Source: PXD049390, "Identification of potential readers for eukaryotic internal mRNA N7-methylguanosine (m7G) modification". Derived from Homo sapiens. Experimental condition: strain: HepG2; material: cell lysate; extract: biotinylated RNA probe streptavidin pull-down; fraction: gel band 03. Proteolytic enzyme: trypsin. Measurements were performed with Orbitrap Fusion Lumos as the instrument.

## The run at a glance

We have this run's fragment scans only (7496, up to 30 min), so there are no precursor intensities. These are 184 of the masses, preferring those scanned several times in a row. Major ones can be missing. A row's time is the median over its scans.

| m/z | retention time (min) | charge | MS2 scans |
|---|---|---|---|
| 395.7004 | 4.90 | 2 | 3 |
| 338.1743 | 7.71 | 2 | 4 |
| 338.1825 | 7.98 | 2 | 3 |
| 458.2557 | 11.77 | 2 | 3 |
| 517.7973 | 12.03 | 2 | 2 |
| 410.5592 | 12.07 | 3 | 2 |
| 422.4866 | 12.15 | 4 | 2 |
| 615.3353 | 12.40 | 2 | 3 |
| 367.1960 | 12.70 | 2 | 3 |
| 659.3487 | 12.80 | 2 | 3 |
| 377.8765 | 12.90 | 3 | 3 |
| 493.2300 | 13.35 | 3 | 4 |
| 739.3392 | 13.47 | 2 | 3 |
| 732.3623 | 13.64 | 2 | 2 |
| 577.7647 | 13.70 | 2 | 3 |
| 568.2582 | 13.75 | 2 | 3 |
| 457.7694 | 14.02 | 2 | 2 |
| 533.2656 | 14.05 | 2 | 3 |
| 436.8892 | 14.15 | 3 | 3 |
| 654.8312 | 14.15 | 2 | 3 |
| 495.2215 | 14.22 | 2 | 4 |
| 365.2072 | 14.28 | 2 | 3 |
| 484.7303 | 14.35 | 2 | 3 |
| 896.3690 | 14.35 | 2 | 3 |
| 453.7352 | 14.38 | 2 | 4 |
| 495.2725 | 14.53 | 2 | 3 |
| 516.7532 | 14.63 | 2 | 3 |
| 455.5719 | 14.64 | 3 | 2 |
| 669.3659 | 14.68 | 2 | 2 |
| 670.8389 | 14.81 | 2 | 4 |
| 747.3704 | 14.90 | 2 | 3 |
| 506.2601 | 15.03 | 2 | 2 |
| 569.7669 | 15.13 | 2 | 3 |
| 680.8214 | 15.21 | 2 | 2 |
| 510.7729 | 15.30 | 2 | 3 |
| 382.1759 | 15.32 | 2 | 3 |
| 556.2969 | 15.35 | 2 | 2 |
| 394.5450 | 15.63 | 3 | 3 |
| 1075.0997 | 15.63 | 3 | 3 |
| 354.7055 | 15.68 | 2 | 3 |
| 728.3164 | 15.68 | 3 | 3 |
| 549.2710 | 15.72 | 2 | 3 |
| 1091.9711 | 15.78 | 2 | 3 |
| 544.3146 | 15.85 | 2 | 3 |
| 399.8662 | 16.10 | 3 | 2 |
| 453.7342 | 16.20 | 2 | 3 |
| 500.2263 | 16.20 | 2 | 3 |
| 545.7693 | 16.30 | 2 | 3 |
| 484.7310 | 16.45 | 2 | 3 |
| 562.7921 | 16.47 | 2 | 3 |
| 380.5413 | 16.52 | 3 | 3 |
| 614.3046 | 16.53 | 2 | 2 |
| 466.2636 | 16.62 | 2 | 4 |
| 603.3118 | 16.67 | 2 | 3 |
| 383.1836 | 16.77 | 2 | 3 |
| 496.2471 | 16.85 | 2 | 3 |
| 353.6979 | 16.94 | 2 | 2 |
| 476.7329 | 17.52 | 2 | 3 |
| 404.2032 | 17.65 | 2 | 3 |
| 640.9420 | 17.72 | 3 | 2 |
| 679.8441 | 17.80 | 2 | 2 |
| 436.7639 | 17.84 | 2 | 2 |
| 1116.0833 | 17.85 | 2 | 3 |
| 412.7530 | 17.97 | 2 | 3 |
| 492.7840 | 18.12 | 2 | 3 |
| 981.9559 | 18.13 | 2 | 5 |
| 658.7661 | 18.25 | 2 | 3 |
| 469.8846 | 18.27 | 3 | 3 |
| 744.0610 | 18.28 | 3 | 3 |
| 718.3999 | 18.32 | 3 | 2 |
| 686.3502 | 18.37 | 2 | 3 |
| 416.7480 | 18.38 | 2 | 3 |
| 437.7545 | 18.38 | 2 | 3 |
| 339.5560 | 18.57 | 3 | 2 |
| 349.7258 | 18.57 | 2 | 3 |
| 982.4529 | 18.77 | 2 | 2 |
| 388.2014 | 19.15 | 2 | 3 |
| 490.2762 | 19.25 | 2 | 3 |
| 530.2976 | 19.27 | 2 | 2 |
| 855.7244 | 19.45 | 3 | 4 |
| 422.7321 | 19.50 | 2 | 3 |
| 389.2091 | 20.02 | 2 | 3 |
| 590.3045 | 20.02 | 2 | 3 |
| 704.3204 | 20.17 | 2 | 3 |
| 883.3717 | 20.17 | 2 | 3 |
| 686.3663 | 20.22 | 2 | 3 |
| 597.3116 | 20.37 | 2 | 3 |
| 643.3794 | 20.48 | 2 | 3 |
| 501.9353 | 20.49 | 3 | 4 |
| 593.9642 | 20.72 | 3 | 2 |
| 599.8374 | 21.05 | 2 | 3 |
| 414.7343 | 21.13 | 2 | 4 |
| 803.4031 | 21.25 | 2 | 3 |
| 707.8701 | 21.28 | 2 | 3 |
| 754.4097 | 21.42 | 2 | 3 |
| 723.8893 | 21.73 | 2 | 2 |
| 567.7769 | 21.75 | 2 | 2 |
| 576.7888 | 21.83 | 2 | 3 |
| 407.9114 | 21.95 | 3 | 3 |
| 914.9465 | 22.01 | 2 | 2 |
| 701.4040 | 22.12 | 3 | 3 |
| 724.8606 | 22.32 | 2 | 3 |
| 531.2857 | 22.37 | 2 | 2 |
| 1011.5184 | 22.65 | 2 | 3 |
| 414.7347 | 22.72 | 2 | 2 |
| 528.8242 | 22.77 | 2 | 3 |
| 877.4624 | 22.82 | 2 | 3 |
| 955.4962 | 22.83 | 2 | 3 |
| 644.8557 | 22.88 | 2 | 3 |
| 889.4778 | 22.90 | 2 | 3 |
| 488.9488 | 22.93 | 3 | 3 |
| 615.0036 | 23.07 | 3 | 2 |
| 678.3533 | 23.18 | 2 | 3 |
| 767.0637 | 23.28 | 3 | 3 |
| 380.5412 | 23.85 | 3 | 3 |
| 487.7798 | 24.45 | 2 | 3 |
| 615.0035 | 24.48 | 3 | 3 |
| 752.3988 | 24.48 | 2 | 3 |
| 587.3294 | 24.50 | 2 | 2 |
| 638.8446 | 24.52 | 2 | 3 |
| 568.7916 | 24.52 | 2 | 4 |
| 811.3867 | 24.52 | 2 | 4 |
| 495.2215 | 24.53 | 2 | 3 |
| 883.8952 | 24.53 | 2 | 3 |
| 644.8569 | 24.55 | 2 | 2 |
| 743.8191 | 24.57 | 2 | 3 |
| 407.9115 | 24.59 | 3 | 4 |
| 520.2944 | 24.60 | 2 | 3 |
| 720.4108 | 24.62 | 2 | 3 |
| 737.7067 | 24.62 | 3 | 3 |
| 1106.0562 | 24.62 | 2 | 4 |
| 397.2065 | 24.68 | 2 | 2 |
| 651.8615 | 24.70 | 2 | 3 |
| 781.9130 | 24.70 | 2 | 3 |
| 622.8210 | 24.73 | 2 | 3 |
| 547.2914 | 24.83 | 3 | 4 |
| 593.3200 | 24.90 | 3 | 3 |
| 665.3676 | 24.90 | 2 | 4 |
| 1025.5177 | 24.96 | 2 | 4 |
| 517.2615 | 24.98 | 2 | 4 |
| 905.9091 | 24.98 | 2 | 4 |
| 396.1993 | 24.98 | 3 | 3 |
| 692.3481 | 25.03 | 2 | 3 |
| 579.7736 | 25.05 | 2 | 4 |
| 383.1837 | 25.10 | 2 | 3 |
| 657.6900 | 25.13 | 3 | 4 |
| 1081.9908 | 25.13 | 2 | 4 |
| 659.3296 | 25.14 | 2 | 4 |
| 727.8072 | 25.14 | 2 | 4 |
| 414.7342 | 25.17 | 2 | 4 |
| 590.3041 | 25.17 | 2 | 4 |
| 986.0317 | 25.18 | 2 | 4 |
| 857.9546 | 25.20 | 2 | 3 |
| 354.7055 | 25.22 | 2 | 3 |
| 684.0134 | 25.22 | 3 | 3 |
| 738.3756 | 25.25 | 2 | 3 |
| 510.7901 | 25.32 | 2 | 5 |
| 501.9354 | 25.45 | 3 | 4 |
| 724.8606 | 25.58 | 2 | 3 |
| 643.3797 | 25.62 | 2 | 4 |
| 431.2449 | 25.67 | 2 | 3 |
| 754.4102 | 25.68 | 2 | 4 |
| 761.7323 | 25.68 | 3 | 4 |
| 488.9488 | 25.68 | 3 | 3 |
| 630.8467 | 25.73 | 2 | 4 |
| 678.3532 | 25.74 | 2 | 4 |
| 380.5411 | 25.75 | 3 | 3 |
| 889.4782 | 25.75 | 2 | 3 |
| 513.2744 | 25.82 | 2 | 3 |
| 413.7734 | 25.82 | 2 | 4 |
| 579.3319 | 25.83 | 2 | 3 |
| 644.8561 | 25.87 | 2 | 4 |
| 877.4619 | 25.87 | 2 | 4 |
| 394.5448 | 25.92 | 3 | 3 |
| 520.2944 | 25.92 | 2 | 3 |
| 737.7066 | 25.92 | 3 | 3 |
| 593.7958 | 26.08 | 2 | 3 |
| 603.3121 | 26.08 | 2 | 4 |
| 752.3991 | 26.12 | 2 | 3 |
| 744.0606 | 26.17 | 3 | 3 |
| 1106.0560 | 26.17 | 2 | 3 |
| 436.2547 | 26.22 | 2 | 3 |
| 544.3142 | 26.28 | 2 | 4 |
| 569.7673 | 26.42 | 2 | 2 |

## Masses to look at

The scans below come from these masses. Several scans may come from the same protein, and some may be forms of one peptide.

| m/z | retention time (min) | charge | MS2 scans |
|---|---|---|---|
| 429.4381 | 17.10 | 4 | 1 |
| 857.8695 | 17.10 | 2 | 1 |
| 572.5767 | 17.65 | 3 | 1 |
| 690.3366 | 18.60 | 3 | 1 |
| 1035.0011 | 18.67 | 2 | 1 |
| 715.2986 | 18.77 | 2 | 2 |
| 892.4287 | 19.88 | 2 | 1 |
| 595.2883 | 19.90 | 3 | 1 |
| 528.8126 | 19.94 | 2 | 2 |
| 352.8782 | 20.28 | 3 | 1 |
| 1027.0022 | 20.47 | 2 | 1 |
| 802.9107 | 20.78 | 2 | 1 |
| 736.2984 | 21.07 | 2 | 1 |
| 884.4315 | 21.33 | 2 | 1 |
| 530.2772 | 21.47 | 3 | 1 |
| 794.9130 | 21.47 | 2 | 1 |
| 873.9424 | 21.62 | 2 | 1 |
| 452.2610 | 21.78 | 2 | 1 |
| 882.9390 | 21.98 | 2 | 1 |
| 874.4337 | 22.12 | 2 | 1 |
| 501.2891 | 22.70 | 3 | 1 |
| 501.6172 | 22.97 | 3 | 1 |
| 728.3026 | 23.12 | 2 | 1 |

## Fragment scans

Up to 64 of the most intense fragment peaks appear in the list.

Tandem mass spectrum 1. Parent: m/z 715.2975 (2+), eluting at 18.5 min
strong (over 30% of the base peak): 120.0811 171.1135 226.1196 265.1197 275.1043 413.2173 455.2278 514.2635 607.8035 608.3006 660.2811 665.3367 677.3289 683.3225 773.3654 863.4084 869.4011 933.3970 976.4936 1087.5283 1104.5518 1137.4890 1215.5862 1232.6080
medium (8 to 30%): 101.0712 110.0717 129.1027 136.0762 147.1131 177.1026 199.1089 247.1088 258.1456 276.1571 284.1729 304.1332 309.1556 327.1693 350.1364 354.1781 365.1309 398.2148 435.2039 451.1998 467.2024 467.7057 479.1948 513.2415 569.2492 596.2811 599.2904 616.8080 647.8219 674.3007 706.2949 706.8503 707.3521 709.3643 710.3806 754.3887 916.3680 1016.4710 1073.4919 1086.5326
Match: EYGFC[+57.0215]IM[+15.9949]DNHK
Confidence in the match: high
Protein: DNA topoisomerase 1 (TOP1, P11387)
Fragment matches:
mz,ion
147.1131,y1+
284.1729,y2+
398.2148,y3+
513.2415,y4+
660.2811,y5+
773.3654,y6+
933.3970,y7+
467.2024,y7++
1137.4890,y9+
569.2492,y9++
350.1364,b3+
129.1027,y1-H2O+
596.2811,y5-CH4SO+
709.3643,y6-CH4SO+
869.4011,y7-CH4SO+
916.3680,y7-NH3+
435.2039,y7-CH4SO++
1016.4710,y8-CH4SO+
1073.4919,y9-CH4SO+
275.1043,b2-H2O+
479.1948,b4-H2O+
265.1197,a2+
706.2949,precursor-H2O++
365.1309,internal GFC[+57.0215]
110.0717,immonium H
120.0811,immonium F
136.0762,immonium Y
467.7057,y7++ 13C
Probable second peptide in the scan: TPQQLWYTHEK [z=2] - b2+ 199.1089, y2+ 276.1571, b3+ 327.1693, y3+ 413.2173, b4+ 455.2278, y4+ 514.2635, y5+ 677.3289, b6+ 754.3887, y6+ 863.4084, y7+ 976.4936, y8+ 1104.5518, y9+ 1232.6080

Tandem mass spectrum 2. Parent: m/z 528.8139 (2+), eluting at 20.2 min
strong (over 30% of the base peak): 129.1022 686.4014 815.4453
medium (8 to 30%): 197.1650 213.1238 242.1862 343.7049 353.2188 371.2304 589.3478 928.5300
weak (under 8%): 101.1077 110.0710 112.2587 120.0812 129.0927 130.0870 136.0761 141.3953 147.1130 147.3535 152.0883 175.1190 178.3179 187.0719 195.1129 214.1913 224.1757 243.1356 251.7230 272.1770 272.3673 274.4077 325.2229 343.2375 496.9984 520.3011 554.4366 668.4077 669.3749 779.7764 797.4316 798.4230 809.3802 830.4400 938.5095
Match: KIEPPGLFR
Confidence in the match: high
Protein: DNA topoisomerase 1 (TOP1, P11387) (or a close relative)
Fragment matches:
mz,ion
175.1190,y1+
589.3478,y5+
686.4014,y6+
343.7049,y6++
815.4453,y7+
928.5300,y8+
242.1862,b2+
371.2304,b3+
669.3749,y6-NH3+
797.4316,y7-H2O+
798.4230,y7-NH3+
224.1757,b2-H2O+
353.2188,b3-H2O+
101.1077,a1+
214.1913,a2+
343.2375,a3+
520.3011,precursor-NH3++
195.1129,internal PP
243.1356,internal IE
120.0812,immonium F

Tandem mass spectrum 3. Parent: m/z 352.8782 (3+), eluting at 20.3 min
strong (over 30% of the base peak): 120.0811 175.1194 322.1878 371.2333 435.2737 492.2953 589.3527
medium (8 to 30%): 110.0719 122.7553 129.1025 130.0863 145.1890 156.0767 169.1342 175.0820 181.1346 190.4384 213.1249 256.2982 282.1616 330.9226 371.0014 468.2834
The same neutral mass as scan 2, in a different charge state and at about the same time. Recurring here: scan 2's b3+, y1+ and y5+.
Match: KIEPPGLFR
Confidence in the match: high
Protein: DNA topoisomerase 1 (TOP1, P11387) (or a close relative)
Fragment matches:
mz,ion
175.1194,y1+
322.1878,y2+
435.2737,y3+
492.2953,y4+
589.3527,y5+
371.2333,b3+
468.2834,b4+
120.0811,immonium F

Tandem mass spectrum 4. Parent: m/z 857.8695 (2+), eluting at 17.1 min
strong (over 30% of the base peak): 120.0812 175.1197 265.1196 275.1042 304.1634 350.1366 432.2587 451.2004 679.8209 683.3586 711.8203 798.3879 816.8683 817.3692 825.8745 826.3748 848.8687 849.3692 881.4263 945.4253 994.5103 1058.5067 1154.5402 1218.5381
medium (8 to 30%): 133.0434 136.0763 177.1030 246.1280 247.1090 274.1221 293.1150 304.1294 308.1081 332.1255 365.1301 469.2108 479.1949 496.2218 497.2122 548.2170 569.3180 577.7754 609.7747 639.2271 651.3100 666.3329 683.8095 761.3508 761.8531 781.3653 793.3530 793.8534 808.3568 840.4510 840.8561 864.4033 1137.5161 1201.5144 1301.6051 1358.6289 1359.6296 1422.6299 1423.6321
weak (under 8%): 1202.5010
Compared with scan 1, the neutral mass is about 285.14 Da heavier. The peaks in common include that scan's b3+. Shifted by that mass: that scan's y1+ to 432.2587 (y3+ here), y2+ to 569.3180 (y4+ here), y3+ to 683.3586 (y5+ here), y4+ to 798.3879 (y6+ here), y5+ to 945.4253 (y7+ here).
Match: EYGFC[+57.0215]IM[+15.9949]DNHKER
Confidence in the match: high
Protein: DNA topoisomerase 1 (TOP1, P11387)
Fragment matches:
mz,ion
175.1197,y1+
304.1634,y2+
432.2587,y3+
569.3180,y4+
683.3586,y5+
798.3879,y6+
945.4253,y7+
1058.5067,y8+
1218.5381,y9+
609.7747,y9++
1422.6299,y11+
711.8203,y11++
793.3530,y12++
293.1150,b2+
350.1366,b3+
666.3329,y5-NH3+
781.3653,y6-NH3+
881.4263,y7-CH4SO+
994.5103,y8-CH4SO+
1154.5402,y9-CH4SO+
1201.5144,y9-NH3+
577.7754,y9-CH4SO++
1301.6051,y10-CH4SO+
1358.6289,y11-CH4SO+
679.8209,y11-CH4SO++
761.3508,y12-CH4SO++
275.1042,b2-H2O+
332.1255,b3-H2O+
479.1949,b4-H2O+
639.2271,b5-H2O+
265.1196,a2+
825.8745,precursor-CH4SO++
848.8687,precursor-H2O++
246.1280,internal C[+57.0215]I-CO
274.1221,internal C[+57.0215]I
308.1081,internal FC[+57.0215]
365.1301,internal GFC[+57.0215]
120.0812,immonium F
133.0434,immonium C(cam)
136.0763,immonium Y
761.8531,y12-CH4SO++ 13C
793.8534,y12++ 13C
826.3748,precursor-CH4SO++ 13C
849.3692,precursor-H2O++ 13C
1359.6296,y11-CH4SO+ 13C
1423.6321,y11+ 13C

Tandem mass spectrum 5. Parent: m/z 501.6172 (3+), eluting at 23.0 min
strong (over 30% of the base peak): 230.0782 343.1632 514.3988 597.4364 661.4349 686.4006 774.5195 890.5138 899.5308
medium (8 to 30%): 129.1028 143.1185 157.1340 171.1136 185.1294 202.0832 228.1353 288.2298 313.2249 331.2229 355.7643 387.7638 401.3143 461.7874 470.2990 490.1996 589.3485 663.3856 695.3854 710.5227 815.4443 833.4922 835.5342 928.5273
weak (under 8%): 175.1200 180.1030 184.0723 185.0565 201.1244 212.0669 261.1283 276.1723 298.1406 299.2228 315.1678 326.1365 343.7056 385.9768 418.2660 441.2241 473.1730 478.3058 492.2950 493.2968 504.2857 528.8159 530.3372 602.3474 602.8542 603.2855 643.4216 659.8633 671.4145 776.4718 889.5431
Relative to scan 2, this peptide measures about 446.22 Da heavier. Recurring here: that scan's y1+, y5+, y6+, y6++, y7+ and y8+.
Match: IAN[+0.9840]FKIEPPGLFR
Confidence in the match: high
Protein: DNA topoisomerase 1 (TOP1, P11387)
Fragment matches:
mz,ion
175.1200,y1+
492.2950,y4+
589.3485,y5+
686.4006,y6+
343.7056,y6++
815.4443,y7+
928.5273,y8+
528.8159,y9++
602.3474,y10++
659.8633,y11++
695.3854,y12++
185.1294,b2+
157.1340,a2+
602.8542,y10++ 13C

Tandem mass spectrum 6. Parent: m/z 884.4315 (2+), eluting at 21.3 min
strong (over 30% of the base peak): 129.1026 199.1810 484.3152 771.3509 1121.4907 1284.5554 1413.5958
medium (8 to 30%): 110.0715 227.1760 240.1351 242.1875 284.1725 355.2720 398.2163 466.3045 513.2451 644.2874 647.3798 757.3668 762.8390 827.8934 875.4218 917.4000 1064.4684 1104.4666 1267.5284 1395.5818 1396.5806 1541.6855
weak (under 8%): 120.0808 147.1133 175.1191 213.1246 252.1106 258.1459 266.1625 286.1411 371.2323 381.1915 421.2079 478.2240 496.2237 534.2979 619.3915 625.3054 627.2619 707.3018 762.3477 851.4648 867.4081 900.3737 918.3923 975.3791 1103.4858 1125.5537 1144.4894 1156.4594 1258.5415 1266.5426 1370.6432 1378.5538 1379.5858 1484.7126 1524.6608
Compared with scan 1, this peptide measures about 338.27 Da heavier. The peaks in common include that scan's y1+, y2+, y3+ and y4+.
Match: LLKEYGFC[+57.0215]IMDNHK
Confidence in the match: high
Protein: DNA topoisomerase 1 (TOP1, P11387)
Fragment matches:
mz,ion
147.1133,y1+
284.1725,y2+
398.2163,y3+
513.2451,y4+
644.2874,y5+
757.3668,y6+
917.4000,y7+
1064.4684,y8+
1121.4907,y9+
1284.5554,y10+
1413.5958,y11+
707.3018,y11++
1541.6855,y12+
771.3509,y12++
827.8934,y13++
227.1760,b2+
355.2720,b3+
484.3152,b4+
647.3798,b5+
851.4648,b7+
1370.6432,b11+
129.1026,y1-H2O+
266.1625,y2-H2O+
381.1915,y3-NH3+
627.2619,y5-NH3+
900.3737,y7-NH3+
1103.4858,y9-H2O+
1104.4666,y9-NH3+
1266.5426,y10-H2O+
1267.5284,y10-NH3+
1395.5818,y11-H2O+
1396.5806,y11-NH3+
1524.6608,y12-NH3+
762.3477,y12-H2O++
762.8390,y12-NH3++
466.3045,b4-H2O+
199.1810,a2+
875.4218,precursor-H2O++
240.1351,internal KE-H2O
242.1875,internal LK
252.1106,internal NH
258.1459,internal KE
371.2323,internal LKE
421.2079,internal KEY
534.2979,internal LKEY
110.0715,immonium H
120.0808,immonium F

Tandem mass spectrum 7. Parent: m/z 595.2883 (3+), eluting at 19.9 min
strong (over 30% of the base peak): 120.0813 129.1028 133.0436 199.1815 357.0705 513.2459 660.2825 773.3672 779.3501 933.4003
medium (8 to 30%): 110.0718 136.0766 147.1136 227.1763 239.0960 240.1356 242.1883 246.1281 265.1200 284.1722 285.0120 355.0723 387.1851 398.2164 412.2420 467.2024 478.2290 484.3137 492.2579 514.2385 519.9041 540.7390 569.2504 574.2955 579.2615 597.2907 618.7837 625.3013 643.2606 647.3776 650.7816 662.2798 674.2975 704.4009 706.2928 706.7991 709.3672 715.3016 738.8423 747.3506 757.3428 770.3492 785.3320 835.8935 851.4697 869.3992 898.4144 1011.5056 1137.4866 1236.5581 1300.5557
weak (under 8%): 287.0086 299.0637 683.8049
Compared with scan 6, this peptide measures about 15.99 Da heavier. Shared peaks include scan 6's b2+, b4+, b5+, b7+, y1+, y2+, y3+ and y4+. Moved by the same mass: scan 6's y5+ to 660.2825, y6+ to 773.3672, y7+ to 933.4003, y9+ to 1137.4866, y10+ to 1300.5557.
Match: LLKEYGFC[+57.0215]IM[+15.9949]DNHK
Confidence in the match: high
Protein: DNA topoisomerase 1 (TOP1, P11387)
Fragment matches:
mz,ion
147.1136,y1+
284.1722,y2+
398.2164,y3+
513.2459,y4+
660.2825,y5+
773.3672,y6+
387.1851,y6++
933.4003,y7+
467.2024,y7++
540.7390,y8++
1137.4866,y9+
569.2504,y9++
1300.5557,y10+
650.7816,y10++
715.3016,y11++
779.3501,y12++
519.9041,y12+++
835.8935,y13++
227.1763,b2+
484.3137,b4+
647.3776,b5+
704.4009,b6+
851.4697,b7+
1011.5056,b8+
129.1028,y1-H2O+
643.2606,y5-NH3+
709.3672,y6-CH4SO+
869.3992,y7-CH4SO+
1236.5581,y10-CH4SO+
618.7837,y10-CH4SO++
706.2928,y11-H2O++
747.3506,y12-CH4SO++
770.3492,y12-H2O++
199.1815,a2+
242.1883,internal LK
478.2290,internal KEYG
110.0718,immonium H
120.0813,immonium F
133.0436,immonium C(cam)
136.0766,immonium Y
706.7991,y11-H2O++ 13C

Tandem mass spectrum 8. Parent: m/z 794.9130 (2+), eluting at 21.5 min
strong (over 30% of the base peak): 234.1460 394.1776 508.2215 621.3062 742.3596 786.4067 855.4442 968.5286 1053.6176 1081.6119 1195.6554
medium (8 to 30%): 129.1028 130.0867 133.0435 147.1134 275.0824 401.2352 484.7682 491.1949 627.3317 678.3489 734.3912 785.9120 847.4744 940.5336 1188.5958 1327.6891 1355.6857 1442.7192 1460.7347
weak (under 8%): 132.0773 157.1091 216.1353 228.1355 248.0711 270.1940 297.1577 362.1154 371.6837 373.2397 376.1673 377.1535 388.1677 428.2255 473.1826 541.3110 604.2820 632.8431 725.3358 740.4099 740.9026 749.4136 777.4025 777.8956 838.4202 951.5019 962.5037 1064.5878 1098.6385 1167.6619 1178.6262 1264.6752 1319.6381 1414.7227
Match: RIMPEDIIINC[+57.0215]SK
Confidence in the match: high
Protein: DNA topoisomerase 1 (TOP1, P11387)
Fragment matches:
mz,ion
147.1134,y1+
234.1460,y2+
394.1776,y3+
508.2215,y4+
621.3062,y5+
734.3912,y6+
847.4744,y7+
962.5037,y8+
1188.5958,y10+
1319.6381,y11+
270.1940,b2+
401.2352,b3+
627.3317,b5+
742.3596,b6+
371.6837,b6++
855.4442,b7+
428.2255,b7++
968.5286,b8+
484.7682,b8++
1081.6119,b9+
541.3110,b9++
1195.6554,b10+
1355.6857,b11+
678.3489,b11++
1442.7192,b12+
129.1028,y1-H2O+
130.0867,y1-NH3+
216.1353,y2-H2O+
376.1673,y3-H2O+
377.1535,y3-NH3+
491.1949,y4-NH3+
604.2820,y5-NH3+
1414.7227,y12-H2O+
725.3358,b6-NH3+
838.4202,b7-NH3+
951.5019,b8-NH3+
1064.5878,b9-NH3+
1178.6262,b10-NH3+
373.2397,a3+
940.5336,a8+
1053.6176,a9+
1167.6619,a10+
1327.6891,a11+
785.9120,precursor-H2O++
786.4067,precursor-NH3++
228.1355,internal IN
248.0711,internal C[+57.0215]S
275.0824,internal NC[+57.0215]
362.1154,internal NC[+57.0215]S
388.1677,internal INC[+57.0215]
133.0435,immonium C(cam)

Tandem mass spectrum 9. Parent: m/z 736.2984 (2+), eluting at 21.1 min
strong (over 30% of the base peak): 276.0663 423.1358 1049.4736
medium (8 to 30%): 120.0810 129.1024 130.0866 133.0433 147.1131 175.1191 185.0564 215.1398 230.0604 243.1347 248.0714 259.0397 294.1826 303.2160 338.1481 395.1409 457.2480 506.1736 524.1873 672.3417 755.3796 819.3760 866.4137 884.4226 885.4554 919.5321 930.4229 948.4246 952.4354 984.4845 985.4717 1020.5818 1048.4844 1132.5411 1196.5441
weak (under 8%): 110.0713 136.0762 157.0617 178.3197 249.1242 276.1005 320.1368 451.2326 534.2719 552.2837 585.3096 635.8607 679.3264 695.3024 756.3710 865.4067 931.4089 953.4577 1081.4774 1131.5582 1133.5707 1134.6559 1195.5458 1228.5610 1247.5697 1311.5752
Match: C[+57.0215]DFTQ[+0.9840]M[+15.9949]SQYFK
Confidence in the match: high
Protein: DNA topoisomerase 1 (TOP1, P11387)
Fragment matches:
mz,ion
147.1131,y1+
294.1826,y2+
457.2480,y3+
585.3096,y4+
672.3417,y5+
819.3760,y6+
948.4246,y7+
1049.4736,y8+
1196.5441,y9+
1311.5752,y10+
276.0663,b2+
423.1358,b3+
524.1873,b4+
129.1024,y1-H2O+
130.0866,y1-NH3+
755.3796,y6-CH4SO+
884.4226,y7-CH4SO+
930.4229,y7-H2O+
931.4089,y7-NH3+
985.4717,y8-CH4SO+
1132.5411,y9-CH4SO+
1247.5697,y10-CH4SO+
506.1736,b4-H2O+
133.0433,a1+
248.0714,a2+
395.1409,a3+
249.1242,internal FT
120.0810,immonium F
136.0762,immonium Y

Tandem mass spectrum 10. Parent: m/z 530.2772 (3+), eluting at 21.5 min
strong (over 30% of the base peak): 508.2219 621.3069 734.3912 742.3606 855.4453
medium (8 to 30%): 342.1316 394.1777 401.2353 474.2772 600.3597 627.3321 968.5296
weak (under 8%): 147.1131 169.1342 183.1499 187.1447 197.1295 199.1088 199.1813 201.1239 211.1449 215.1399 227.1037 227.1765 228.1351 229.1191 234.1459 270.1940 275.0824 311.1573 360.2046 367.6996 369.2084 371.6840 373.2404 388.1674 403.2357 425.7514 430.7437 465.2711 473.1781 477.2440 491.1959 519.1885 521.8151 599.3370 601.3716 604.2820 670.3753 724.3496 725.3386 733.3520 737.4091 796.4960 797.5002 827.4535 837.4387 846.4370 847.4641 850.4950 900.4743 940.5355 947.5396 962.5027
Same neutral mass as scan 8, at another charge and at about the same time. Recurring here: scan 8's b8+, y1+, y2+, y3+, y4+, y5+, y6+ and y8+.
Match: RIMPEDIIINC[+57.0215]SK
Confidence in the match: high
Protein: DNA topoisomerase 1 (TOP1, P11387)
Fragment matches:
mz,ion
147.1131,y1+
234.1459,y2+
394.1777,y3+
508.2219,y4+
621.3069,y5+
311.1573,y5++
734.3912,y6+
367.6996,y6++
962.5027,y8+
270.1940,b2+
401.2353,b3+
201.1239,b3++
627.3321,b5+
742.3606,b6+
371.6840,b6++
855.4453,b7+
968.5296,b8+
491.1959,y4-NH3+
604.2820,y5-NH3+
724.3496,b6-H2O+
725.3386,b6-NH3+
837.4387,b7-H2O+
373.2404,a3+
599.3370,a5+
827.4535,a7+
940.5355,a8+
199.1088,internal PE-CO
199.1813,internal II-CO
227.1037,internal PE
227.1765,internal II
228.1351,internal IN
229.1191,internal DI
275.0824,internal NC[+57.0215]
342.1316,internal PED
388.1674,internal INC[+57.0215]

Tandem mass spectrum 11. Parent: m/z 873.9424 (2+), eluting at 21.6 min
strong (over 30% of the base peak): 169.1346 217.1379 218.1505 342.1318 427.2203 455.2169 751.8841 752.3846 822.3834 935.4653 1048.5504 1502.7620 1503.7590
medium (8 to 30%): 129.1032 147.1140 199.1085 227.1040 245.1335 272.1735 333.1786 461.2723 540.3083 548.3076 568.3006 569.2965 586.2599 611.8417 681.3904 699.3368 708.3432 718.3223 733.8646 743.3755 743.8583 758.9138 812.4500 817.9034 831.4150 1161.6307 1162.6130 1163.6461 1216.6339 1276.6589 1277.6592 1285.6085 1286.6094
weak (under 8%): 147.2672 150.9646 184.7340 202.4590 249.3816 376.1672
Match: IMPEDIIINC[+57.0215]SKDAK
Confidence in the match: high
Protein: DNA topoisomerase 1 (TOP1, P11387)
Fragment matches:
mz,ion
147.1140,y1+
218.1505,y2+
333.1786,y3+
461.2723,y4+
548.3076,y5+
708.3432,y6+
822.3834,y7+
935.4653,y8+
1048.5504,y9+
1161.6307,y10+
1276.6589,y11+
1502.7620,y13+
751.8841,y13++
245.1335,b2+
586.2599,b5+
699.3368,b6+
1286.6094,b11+
129.1032,y1-H2O+
743.3755,y13-NH3++
217.1379,a2+
199.1085,internal PE-CO
227.1040,internal PE
342.1318,internal PED
376.1672,internal C[+57.0215]SK
455.2169,internal PEDI
568.3006,internal PEDII
752.3846,y13++ 13C
1277.6592,y11+ 13C
1503.7590,y13+ 13C

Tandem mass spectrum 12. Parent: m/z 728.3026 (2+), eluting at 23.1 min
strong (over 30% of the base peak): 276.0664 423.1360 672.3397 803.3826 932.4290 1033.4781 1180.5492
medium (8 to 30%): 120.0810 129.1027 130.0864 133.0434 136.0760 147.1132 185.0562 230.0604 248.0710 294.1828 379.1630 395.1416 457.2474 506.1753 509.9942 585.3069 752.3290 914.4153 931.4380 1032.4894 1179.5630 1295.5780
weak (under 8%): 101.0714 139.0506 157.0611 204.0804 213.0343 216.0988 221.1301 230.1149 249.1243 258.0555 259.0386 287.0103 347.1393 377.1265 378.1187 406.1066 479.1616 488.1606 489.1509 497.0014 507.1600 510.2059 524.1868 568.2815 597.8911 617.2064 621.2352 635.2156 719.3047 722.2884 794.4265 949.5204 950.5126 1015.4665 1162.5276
Compared with scan 9, the neutral mass is about 15.99 Da lighter. Shared peaks include scan 9's b2+, b3+, b4+, y1+, y2+, y3+, y4+ and y5+. Moved by the same mass: that scan's y6+ to 803.3826, y7+ to 932.4290, y8+ to 1033.4781, y9+ to 1180.5492, y10+ to 1295.5780.
Match: C[+57.0215]DFTQ[+0.9840]MSQYFK
Confidence in the match: fairly high
Could also be: C[+57.0215]DFTQMSQYFK picked at isotope +1 [very low]
Either deamidation, or the instrument picked a heavier isotope.
Protein: DNA topoisomerase 1 (TOP1, P11387)
Fragment matches (first sequence):
mz,ion
147.1132,y1+
294.1828,y2+
457.2474,y3+
585.3069,y4+
672.3397,y5+
803.3826,y6+
932.4290,y7+
1033.4781,y8+
1180.5492,y9+
1295.5780,y10+
276.0664,b2+
423.1360,b3+
524.1868,b4+
129.1027,y1-H2O+
130.0864,y1-NH3+
568.2815,y4-NH3+
914.4153,y7-H2O+
1015.4665,y8-H2O+
1162.5276,y9-H2O+
258.0555,b2-H2O+
506.1753,b4-H2O+
635.2156,b5-H2O+
133.0434,a1+
248.0710,a2+
395.1416,a3+
719.3047,precursor-H2O++
216.0988,internal SQ
221.1301,internal FT-CO
249.1243,internal FT
347.1393,internal MSQ
379.1630,internal SQY
510.2059,internal MSQY
101.0714,immonium Q
120.0810,immonium F
136.0760,immonium Y

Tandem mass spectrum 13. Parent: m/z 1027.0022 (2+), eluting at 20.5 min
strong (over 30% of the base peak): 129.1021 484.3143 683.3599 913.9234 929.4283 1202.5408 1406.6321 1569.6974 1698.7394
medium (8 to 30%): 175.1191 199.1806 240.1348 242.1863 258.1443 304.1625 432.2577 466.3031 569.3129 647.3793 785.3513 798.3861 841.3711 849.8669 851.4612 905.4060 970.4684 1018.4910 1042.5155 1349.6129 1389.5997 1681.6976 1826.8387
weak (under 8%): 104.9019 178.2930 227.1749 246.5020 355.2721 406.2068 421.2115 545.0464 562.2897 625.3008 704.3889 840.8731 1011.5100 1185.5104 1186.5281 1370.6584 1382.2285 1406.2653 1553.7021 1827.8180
Against scan 6, the neutral mass is about 285.14 Da heavier. Recurring here: scan 6's b2+, b3+, b4+, b5+, b7+ and b11+. Shifted by that mass: scan 6's y1+ to 432.2577 (y3+ here), y2+ to 569.3129 (y4+ here), y3+ to 683.3599 (y5+ here), y4+ to 798.3861 (y6+ here), y5+ to 929.4283 (y7+ here).
Match: LLKEYGFC[+57.0215]IMDNHKER
Confidence in the match: high
Protein: DNA topoisomerase 1 (TOP1, P11387)
Fragment matches:
mz,ion
175.1191,y1+
304.1625,y2+
432.2577,y3+
569.3129,y4+
683.3599,y5+
798.3861,y6+
929.4283,y7+
1042.5155,y8+
1202.5408,y9+
1349.6129,y10+
1406.6321,y11+
1569.6974,y12+
785.3513,y12++
1698.7394,y13+
849.8669,y13++
1826.8387,y14+
913.9234,y14++
970.4684,y15++
227.1749,b2+
355.2721,b3+
484.3143,b4+
647.3793,b5+
851.4612,b7+
1011.5100,b8+
1370.6584,b11+
1185.5104,y9-NH3+
1389.5997,y11-NH3+
1681.6976,y13-NH3+
840.8731,y13-H2O++
841.3711,y13-NH3++
905.4060,y14-NH3++
466.3031,b4-H2O+
199.1806,a2+
1018.4910,precursor-NH3++
240.1348,internal KE-H2O
242.1863,internal LK
258.1443,internal KE
421.2115,internal KEY

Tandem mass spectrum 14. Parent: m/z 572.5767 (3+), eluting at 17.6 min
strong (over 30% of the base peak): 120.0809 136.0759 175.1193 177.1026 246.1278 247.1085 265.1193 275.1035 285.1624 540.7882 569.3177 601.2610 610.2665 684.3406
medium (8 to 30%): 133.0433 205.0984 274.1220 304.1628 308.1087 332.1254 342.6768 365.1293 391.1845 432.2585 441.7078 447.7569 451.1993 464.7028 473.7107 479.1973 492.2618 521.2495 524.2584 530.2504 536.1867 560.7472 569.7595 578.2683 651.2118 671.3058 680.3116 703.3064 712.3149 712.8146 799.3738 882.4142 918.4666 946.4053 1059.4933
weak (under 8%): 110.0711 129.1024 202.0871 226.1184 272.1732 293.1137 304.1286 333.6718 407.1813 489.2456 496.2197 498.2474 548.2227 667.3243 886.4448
Against scan 4, this peptide measures about 0.98 Da heavier. Shared peaks include that scan's b2+, y1+, y2+, y3+ and y4+. Moved by the same mass, divided by the ion's charge: that scan's y5+ to 684.3406, y6+ to 799.3738, y7+ to 946.4053, y8+ to 1059.4933, y9++ to 610.2665.
Match: EYGFC[+57.0215]IM[+15.9949]DN[+0.9840]HKER
Confidence in the match: high
Protein: DNA topoisomerase 1 (TOP1, P11387)
Fragment matches:
mz,ion
175.1193,y1+
304.1628,y2+
432.2585,y3+
569.3177,y4+
285.1624,y4++
684.3406,y5+
342.6768,y5++
799.3738,y6+
946.4053,y7+
473.7107,y7++
1059.4933,y8+
530.2504,y8++
610.2665,y9++
712.3149,y11++
293.1137,b2+
667.3243,y5-NH3+
333.6718,y5-H2O++
391.1845,y6-H2O++
882.4142,y7-CH4SO+
441.7078,y7-CH4SO++
464.7028,y7-H2O++
498.2474,y8-CH4SO++
521.2495,y8-H2O++
578.2683,y9-CH4SO++
601.2610,y9-H2O++
680.3116,y11-CH4SO++
703.3064,y11-H2O++
275.1035,b2-H2O+
332.1254,b3-H2O+
479.1973,b4-H2O+
265.1193,a2+
177.1026,internal GF-CO
205.0984,internal GF
246.1278,internal C[+57.0215]I-CO
274.1220,internal C[+57.0215]I
308.1087,internal FC[+57.0215]
365.1293,internal GFC[+57.0215]
496.2197,internal DN[+0.9840]HK
536.1867,internal C[+57.0215]IM[+15.9949]D
110.0711,immonium H
120.0809,immonium F
133.0433,immonium C(cam)
136.0759,immonium Y
712.8146,y11++ 13C

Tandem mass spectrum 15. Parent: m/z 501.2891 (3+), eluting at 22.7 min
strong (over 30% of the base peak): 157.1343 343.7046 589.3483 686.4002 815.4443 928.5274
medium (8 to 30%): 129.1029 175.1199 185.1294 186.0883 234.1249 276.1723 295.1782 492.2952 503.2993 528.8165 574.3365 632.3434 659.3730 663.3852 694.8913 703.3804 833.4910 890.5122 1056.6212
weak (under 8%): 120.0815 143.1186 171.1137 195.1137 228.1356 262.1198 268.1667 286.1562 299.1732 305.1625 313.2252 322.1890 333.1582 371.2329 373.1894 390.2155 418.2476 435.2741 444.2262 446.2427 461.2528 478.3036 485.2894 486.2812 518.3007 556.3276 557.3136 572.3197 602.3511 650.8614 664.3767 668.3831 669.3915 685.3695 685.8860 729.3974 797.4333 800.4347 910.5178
Relative to scan 5, the neutral mass is about 0.98 Da lighter. Shared peaks include that scan's y4+, y5+, y6+, y6++, y7+, y8+, y9++ and y10++. Shifted by that mass, divided by the ion's charge: scan 5's y11++ to 659.3730, y12++ to 694.8913.
Match: IANFKIEPPGLFR
Confidence in the match: high
Protein: DNA topoisomerase 1 (TOP1, P11387)
Fragment matches:
mz,ion
175.1199,y1+
322.1890,y2+
435.2741,y3+
492.2952,y4+
589.3483,y5+
295.1782,y5++
686.4002,y6+
343.7046,y6++
815.4443,y7+
928.5274,y8+
1056.6212,y9+
528.8165,y9++
602.3511,y10++
659.3730,y11++
694.8913,y12++
185.1294,b2+
299.1732,b3+
446.2427,b4+
574.3365,b5+
664.3767,b12++
305.1625,y2-NH3+
418.2476,y3-NH3+
572.3197,y5-NH3+
797.4333,y7-H2O+
910.5178,y8-H2O+
650.8614,y11-NH3++
685.8860,y12-H2O++
556.3276,b5-H2O+
557.3136,b5-NH3+
157.1343,a2+
143.1186,internal GL-CO
171.1137,internal GL
186.0883,internal AN
195.1137,internal PP
234.1249,internal NF-CO
262.1198,internal NF
268.1667,internal PGL
276.1723,internal FK
333.1582,internal ANF
371.2329,internal KIE
390.2155,internal NFK
461.2528,internal ANFK
503.2993,internal NFKI
518.3007,internal FKIE
120.0815,immonium F

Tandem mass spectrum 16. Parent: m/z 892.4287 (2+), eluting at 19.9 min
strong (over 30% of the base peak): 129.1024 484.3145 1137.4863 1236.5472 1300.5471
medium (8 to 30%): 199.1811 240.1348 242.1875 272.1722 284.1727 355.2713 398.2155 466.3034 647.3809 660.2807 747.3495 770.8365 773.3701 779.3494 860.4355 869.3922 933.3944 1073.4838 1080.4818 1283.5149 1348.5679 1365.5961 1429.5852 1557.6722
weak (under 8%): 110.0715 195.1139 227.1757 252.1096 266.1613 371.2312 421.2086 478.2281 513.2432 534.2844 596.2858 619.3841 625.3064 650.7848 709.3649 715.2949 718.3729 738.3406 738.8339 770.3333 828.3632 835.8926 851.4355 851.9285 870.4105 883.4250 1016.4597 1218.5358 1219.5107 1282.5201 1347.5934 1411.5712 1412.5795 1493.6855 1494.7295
The same neutral mass as scan 7, at another charge and at about the same time. The peaks in common include scan 7's y6+, y7+, y9+, y10+, y10++, y11++, y12++ and y13++.
Match: LLKEYGFC[+57.0215]IM[+15.9949]DNHK
Confidence in the match: high
Protein: DNA topoisomerase 1 (TOP1, P11387)
Fragment matches:
mz,ion
284.1727,y2+
398.2155,y3+
513.2432,y4+
660.2807,y5+
773.3701,y6+
933.3944,y7+
1137.4863,y9+
1300.5471,y10+
650.7848,y10++
1429.5852,y11+
715.2949,y11++
1557.6722,y12+
779.3494,y12++
835.8926,y13++
227.1757,b2+
355.2713,b3+
484.3145,b4+
647.3809,b5+
129.1024,y1-H2O+
266.1613,y2-H2O+
709.3649,y6-CH4SO+
869.3922,y7-CH4SO+
1016.4597,y8-CH4SO+
1073.4838,y9-CH4SO+
1236.5472,y10-CH4SO+
1282.5201,y10-H2O+
1283.5149,y10-NH3+
1365.5961,y11-CH4SO+
1411.5712,y11-H2O+
1412.5795,y11-NH3+
1493.6855,y12-CH4SO+
747.3495,y12-CH4SO++
770.3333,y12-H2O++
770.8365,y12-NH3++
466.3034,b4-H2O+
199.1811,a2+
619.3841,a5+
860.4355,precursor-CH4SO++
883.4250,precursor-H2O++
242.1875,internal LK
252.1096,internal NH
371.2312,internal LKE
421.2086,internal KEY
478.2281,internal KEYG
110.0715,immonium H

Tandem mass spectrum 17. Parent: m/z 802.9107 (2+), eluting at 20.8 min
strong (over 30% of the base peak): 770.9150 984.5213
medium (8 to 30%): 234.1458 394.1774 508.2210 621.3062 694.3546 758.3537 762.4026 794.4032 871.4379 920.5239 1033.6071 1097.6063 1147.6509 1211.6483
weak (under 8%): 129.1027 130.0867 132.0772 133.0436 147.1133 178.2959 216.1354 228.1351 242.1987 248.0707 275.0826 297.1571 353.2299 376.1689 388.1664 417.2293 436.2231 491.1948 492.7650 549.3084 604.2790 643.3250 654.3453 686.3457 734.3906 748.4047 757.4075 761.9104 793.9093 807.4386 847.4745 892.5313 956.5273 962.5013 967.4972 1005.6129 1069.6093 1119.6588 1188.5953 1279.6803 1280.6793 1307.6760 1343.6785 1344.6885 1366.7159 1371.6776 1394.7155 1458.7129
Compared with scan 8, this peptide measures about 16.00 Da heavier. Shared peaks include that scan's y2+, y3+, y4+, y5+, y6+, y7+, y8+ and y10+. Shifted by that mass, divided by the ion's charge: that scan's b3+ to 417.2293, b5+ to 643.3250, b6+ to 758.3537, b7+ to 871.4379, b7++ to 436.2231.
Match: RIM[+15.9949]PEDIIINC[+57.0215]SK
Confidence in the match: high
Protein: DNA topoisomerase 1 (TOP1, P11387)
Fragment matches:
mz,ion
147.1133,y1+
234.1458,y2+
394.1774,y3+
508.2210,y4+
621.3062,y5+
734.3906,y6+
847.4745,y7+
962.5013,y8+
1188.5953,y10+
417.2293,b3+
643.3250,b5+
758.3537,b6+
871.4379,b7+
436.2231,b7++
984.5213,b8+
492.7650,b8++
1097.6063,b9+
549.3084,b9++
1211.6483,b10+
1371.6776,b11+
686.3457,b11++
1458.7129,b12+
129.1027,y1-H2O+
130.0867,y1-NH3+
216.1354,y2-H2O+
376.1689,y3-H2O+
491.1948,y4-NH3+
604.2790,y5-NH3+
353.2299,b3-CH4SO+
694.3546,b6-CH4SO+
807.4386,b7-CH4SO+
920.5239,b8-CH4SO+
967.4972,b8-NH3+
1033.6071,b9-CH4SO+
1147.6509,b10-CH4SO+
1307.6760,b11-CH4SO+
1394.7155,b12-CH4SO+
242.1987,a2+
956.5273,a8+
1069.6093,a9+
1343.6785,a11+
770.9150,precursor-CH4SO++
793.9093,precursor-H2O++
794.4032,precursor-NH3++
228.1351,internal IN
248.0707,internal C[+57.0215]S
275.0826,internal NC[+57.0215]
388.1664,internal INC[+57.0215]
133.0436,immonium C(cam)
1344.6885,a11+ 13C

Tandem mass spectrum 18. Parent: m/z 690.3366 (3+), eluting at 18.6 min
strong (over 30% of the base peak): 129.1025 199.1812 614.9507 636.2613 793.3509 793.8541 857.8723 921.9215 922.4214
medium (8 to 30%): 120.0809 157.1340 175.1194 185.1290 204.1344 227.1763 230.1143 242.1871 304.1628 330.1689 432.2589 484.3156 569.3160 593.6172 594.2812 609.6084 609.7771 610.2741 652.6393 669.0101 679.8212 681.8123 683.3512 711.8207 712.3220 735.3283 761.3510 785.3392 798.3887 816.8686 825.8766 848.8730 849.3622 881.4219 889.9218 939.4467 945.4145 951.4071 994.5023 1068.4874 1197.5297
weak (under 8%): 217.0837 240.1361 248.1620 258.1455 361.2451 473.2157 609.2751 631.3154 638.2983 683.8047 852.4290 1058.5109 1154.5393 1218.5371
Compared with scan 13, the neutral mass is about 16.00 Da heavier. The peaks in common include that scan's b2+, b4+, y1+, y2+, y3+, y4+ and y6+. Shifted by that mass, divided by the ion's charge: scan 13's y8+ to 1058.5109, y9+ to 1218.5371, y12++ to 793.3509, y13++ to 857.8723, y14++ to 921.9215.
Match: LLKEYGFC[+57.0215]IM[+15.9949]DNHKER
Confidence in the match: high
Protein: DNA topoisomerase 1 (TOP1, P11387)
Fragment matches:
mz,ion
175.1194,y1+
304.1628,y2+
432.2589,y3+
569.3160,y4+
798.3887,y6+
473.2157,y7++
1058.5109,y8+
1218.5371,y9+
609.7771,y9++
711.8207,y11++
793.3509,y12++
857.8723,y13++
921.9215,y14++
614.9507,y14+++
652.6393,y15+++
227.1763,b2+
484.3156,b4+
881.4219,y7-CH4SO+
1154.5393,y9-CH4SO+
679.8212,y11-CH4SO++
761.3510,y12-CH4SO++
825.8766,y13-CH4SO++
848.8730,y13-H2O++
849.3622,y13-NH3++
889.9218,y14-CH4SO++
199.1812,a2+
669.0101,precursor-CH4SO+++
120.0809,immonium F
610.2741,y9++ 13C
712.3220,y11++ 13C
793.8541,y12++ 13C
922.4214,y14++ 13C

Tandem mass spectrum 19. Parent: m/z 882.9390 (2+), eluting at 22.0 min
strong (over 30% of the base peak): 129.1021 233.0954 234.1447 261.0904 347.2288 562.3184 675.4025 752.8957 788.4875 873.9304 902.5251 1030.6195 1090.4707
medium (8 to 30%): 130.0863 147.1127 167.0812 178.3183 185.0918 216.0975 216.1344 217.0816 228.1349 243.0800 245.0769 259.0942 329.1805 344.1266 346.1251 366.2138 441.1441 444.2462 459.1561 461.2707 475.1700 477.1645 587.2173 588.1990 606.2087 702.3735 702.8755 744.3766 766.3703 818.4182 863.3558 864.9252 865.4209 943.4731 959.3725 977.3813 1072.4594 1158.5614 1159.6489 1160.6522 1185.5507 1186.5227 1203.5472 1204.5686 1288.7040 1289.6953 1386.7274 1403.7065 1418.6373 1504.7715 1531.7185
Match: EMTN[+0.9840]EEKNIITNLSK
Confidence in the match: high
Protein: DNA topoisomerase 1 (TOP1, P11387)
Fragment matches:
mz,ion
147.1127,y1+
234.1447,y2+
347.2288,y3+
461.2707,y4+
562.3184,y5+
675.4025,y6+
788.4875,y7+
902.5251,y8+
1030.6195,y9+
1159.6489,y10+
1288.7040,y11+
702.3735,y12++
1504.7715,y13+
752.8957,y13++
818.4182,y14++
261.0904,b2+
477.1645,b4+
606.2087,b5+
863.3558,b7+
977.3813,b8+
1090.4707,b9+
1203.5472,b10+
1418.6373,b12+
1531.7185,b13+
766.3703,b13++
129.1021,y1-H2O+
130.0863,y1-NH3+
216.1344,y2-H2O+
444.2462,y4-NH3+
1386.7274,y12-NH3+
744.3766,y13-NH3++
243.0800,b2-H2O+
344.1266,b3-H2O+
459.1561,b4-H2O+
588.1990,b5-H2O+
959.3725,b8-H2O+
1072.4594,b9-H2O+
1185.5507,b10-H2O+
1186.5227,b10-NH3+
233.0954,a2+
873.9304,precursor-H2O++
216.0975,internal TN
217.0816,internal TN[+0.9840]
228.1349,internal NI
245.0769,internal N[+0.9840]E
259.0942,internal EE
329.1805,internal ITN
346.1251,internal TN[+0.9840]E
475.1700,internal TN[+0.9840]EE
702.8755,y12++ 13C
1160.6522,y10+ 13C

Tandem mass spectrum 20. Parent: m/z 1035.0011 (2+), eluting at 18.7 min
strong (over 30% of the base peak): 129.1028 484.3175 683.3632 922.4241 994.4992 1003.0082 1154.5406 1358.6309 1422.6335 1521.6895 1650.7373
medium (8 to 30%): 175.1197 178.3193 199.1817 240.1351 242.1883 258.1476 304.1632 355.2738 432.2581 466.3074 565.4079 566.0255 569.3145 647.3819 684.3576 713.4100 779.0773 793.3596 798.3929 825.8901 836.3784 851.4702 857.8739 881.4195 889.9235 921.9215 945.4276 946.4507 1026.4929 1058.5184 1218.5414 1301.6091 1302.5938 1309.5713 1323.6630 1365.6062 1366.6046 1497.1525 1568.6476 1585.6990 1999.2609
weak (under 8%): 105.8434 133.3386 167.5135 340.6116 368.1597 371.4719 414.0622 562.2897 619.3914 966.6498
Same neutral mass as scan 18, in a different charge state and at about the same time. The peaks in common include that scan's y3+, y4+, y6+, y8+, y9+, y12++, y13++ and y14++.
Match: LLKEYGFC[+57.0215]IM[+15.9949]DNHKER
Confidence in the match: high
Protein: DNA topoisomerase 1 (TOP1, P11387)
Fragment matches:
mz,ion
175.1197,y1+
304.1632,y2+
432.2581,y3+
569.3145,y4+
683.3632,y5+
798.3929,y6+
945.4276,y7+
1058.5184,y8+
1218.5414,y9+
1365.6062,y10+
1422.6335,y11+
1585.6990,y12+
793.3596,y12++
857.8739,y13++
921.9215,y14++
355.2738,b3+
484.3175,b4+
647.3819,b5+
851.4702,b7+
1154.5406,y9-CH4SO+
1301.6091,y10-CH4SO+
1358.6309,y11-CH4SO+
1521.6895,y12-CH4SO+
1650.7373,y13-CH4SO+
889.9235,y14-CH4SO++
466.3074,b4-H2O+
199.1817,a2+
1003.0082,precursor-CH4SO++
1026.4929,precursor-NH3++
368.1597,internal YGF
922.4241,y14++ 13C
1366.6046,y10+ 13C

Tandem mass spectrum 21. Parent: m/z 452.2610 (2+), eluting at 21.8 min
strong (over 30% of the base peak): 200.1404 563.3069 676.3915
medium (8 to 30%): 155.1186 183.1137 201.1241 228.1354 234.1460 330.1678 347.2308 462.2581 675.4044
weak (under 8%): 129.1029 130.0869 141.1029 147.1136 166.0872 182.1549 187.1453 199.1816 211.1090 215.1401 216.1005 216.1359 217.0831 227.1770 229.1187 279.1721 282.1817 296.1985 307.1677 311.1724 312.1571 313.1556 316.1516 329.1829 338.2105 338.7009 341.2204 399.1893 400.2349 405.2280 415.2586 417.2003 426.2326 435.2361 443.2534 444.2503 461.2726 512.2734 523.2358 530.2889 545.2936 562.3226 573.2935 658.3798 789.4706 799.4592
Relative to scan 19, this peptide measures about 861.36 Da lighter. Shared peaks include scan 19's y1+, y2+ and y3+.
Match: NIITN[+0.9840]LSK
Confidence in the match: fairly high
Protein: DNA topoisomerase 1 (TOP1, P11387)
Fragment matches:
mz,ion
147.1136,y1+
234.1460,y2+
347.2308,y3+
462.2581,y4+
563.3069,y5+
676.3915,y6+
338.7009,y6++
789.4706,y7+
228.1354,b2+
341.2204,b3+
129.1029,y1-H2O+
130.0869,y1-NH3+
216.1359,y2-H2O+
444.2503,y4-H2O+
545.2936,y5-H2O+
658.3798,y6-H2O+
211.1090,b2-NH3+
200.1404,a2+
443.2534,precursor-H2O++
183.1137,internal LS-H2O
187.1453,internal IT-CO
199.1816,internal II-CO
201.1241,internal LS
215.1401,internal IT
217.0831,internal TN[+0.9840]
227.1770,internal II
229.1187,internal N[+0.9840]L
312.1571,internal ITN[+0.9840]-H2O
316.1516,internal N[+0.9840]LS
330.1678,internal ITN[+0.9840]
417.2003,internal TN[+0.9840]LS

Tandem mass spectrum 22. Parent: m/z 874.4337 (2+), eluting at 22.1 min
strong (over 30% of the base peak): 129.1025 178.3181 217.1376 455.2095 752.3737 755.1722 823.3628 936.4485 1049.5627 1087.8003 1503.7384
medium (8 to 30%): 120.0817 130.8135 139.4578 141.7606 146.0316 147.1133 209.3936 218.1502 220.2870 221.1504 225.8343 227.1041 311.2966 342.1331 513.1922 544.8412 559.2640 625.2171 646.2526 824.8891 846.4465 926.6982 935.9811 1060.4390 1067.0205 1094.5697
Compared with scan 11, this peptide measures about 0.98 Da heavier. Shared peaks include scan 11's y1+ and y2+. Moved by the same mass, divided by the ion's charge: scan 11's y7+ to 823.3628, y8+ to 936.4485, y13+ to 1503.7384, y13++ to 752.3737.
Match: IMPEDIIIN[+0.9840]C[+57.0215]SKDAK
Confidence in the match: medium
Protein: DNA topoisomerase 1 (TOP1, P11387), if the peptide is right
Fragment matches:
mz,ion
147.1133,y1+
218.1502,y2+
823.3628,y7+
936.4485,y8+
1503.7384,y13+
752.3737,y13++
129.1025,y1-H2O+
217.1376,a2+
342.1331,internal PED

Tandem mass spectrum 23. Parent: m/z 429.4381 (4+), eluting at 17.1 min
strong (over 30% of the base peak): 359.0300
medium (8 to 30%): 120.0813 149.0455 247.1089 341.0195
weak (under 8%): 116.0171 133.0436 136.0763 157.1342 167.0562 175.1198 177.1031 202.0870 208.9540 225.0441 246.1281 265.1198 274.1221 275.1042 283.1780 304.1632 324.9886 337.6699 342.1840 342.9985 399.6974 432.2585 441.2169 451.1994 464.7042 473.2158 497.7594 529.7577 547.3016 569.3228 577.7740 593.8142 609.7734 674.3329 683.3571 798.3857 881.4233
Same neutral mass as scan 4, at another charge and at about the same time. Recurring here: scan 4's y1+, y2+, y3+, y4+, y5+, y6+ and y9++.
Match: EYGFC[+57.0215]IM[+15.9949]DNHKER
Confidence in the match: high
Protein: DNA topoisomerase 1 (TOP1, P11387)
Fragment matches:
mz,ion
175.1198,y1+
304.1632,y2+
432.2585,y3+
569.3228,y4+
683.3571,y5+
342.1840,y5++
798.3857,y6+
399.6974,y6++
473.2158,y7++
529.7577,y8++
609.7734,y9++
881.4233,y7-CH4SO+
441.2169,y7-CH4SO++
464.7042,y7-NH3++
497.7594,y8-CH4SO++
577.7740,y9-CH4SO++
275.1042,b2-H2O+
265.1198,a2+
120.0813,immonium F
133.0436,immonium C(cam)
136.0763,immonium Y

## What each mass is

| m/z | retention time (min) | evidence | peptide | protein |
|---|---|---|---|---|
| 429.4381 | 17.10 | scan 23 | EYGFC[+57.0215]IM[+15.9949]DNHKER | TOP1 |
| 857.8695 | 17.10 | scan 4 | EYGFC[+57.0215]IM[+15.9949]DNHKER | TOP1 |
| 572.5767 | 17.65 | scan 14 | EYGFC[+57.0215]IM[+15.9949]DN[+0.9840]HKER | TOP1 |
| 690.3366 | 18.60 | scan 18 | LLKEYGFC[+57.0215]IM[+15.9949]DNHKER | TOP1 |
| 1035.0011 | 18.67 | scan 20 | LLKEYGFC[+57.0215]IM[+15.9949]DNHKER | TOP1 |
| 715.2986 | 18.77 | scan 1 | EYGFC[+57.0215]IM[+15.9949]DNHK | TOP1 |
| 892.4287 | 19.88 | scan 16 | LLKEYGFC[+57.0215]IM[+15.9949]DNHK | TOP1 |
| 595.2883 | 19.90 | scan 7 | LLKEYGFC[+57.0215]IM[+15.9949]DNHK | TOP1 |
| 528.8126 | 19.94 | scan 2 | KIEPPGLFR | TOP1 (or a close relative) |
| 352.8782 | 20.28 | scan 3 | KIEPPGLFR | TOP1 (or a close relative) |
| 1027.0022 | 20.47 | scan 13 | LLKEYGFC[+57.0215]IMDNHKER | TOP1 |
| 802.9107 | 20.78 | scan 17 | RIM[+15.9949]PEDIIINC[+57.0215]SK | TOP1 |
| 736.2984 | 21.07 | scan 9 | C[+57.0215]DFTQ[+0.9840]M[+15.9949]SQYFK | TOP1 |
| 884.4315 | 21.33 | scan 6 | LLKEYGFC[+57.0215]IMDNHK | TOP1 |
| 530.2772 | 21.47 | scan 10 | RIMPEDIIINC[+57.0215]SK | TOP1 |
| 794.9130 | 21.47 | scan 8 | RIMPEDIIINC[+57.0215]SK | TOP1 |
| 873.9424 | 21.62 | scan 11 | IMPEDIIINC[+57.0215]SKDAK | TOP1 |
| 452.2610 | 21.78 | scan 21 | NIITN[+0.9840]LSK | TOP1 |
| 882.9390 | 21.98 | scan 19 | EMTN[+0.9840]EEKNIITNLSK | TOP1 |
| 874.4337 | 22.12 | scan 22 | IMPEDIIIN[+0.9840]C[+57.0215]SKDAK (uncertain) | TOP1, if the peptide is right |
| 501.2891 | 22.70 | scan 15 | IANFKIEPPGLFR | TOP1 |
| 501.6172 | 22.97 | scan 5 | IAN[+0.9840]FKIEPPGLFR | TOP1 |
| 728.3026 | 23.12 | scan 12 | C[+57.0215]DFTQ[+0.9840]MSQYFK | TOP1 |

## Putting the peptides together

- Scans 1, 2, 3, 4, 5, 6, 7, 8, 9, 10, 11, 12, 13, 14, 15, 16, 17, 18, 19, 20, 21 and 23: 11 peptides of DNA topoisomerase 1 (TOP1, P11387). These scans cover residues 285-310, 334-362 and 376-391 of its 765 residues. 1 of the peptides could also come from a close relative. Scan 22 may belong here too.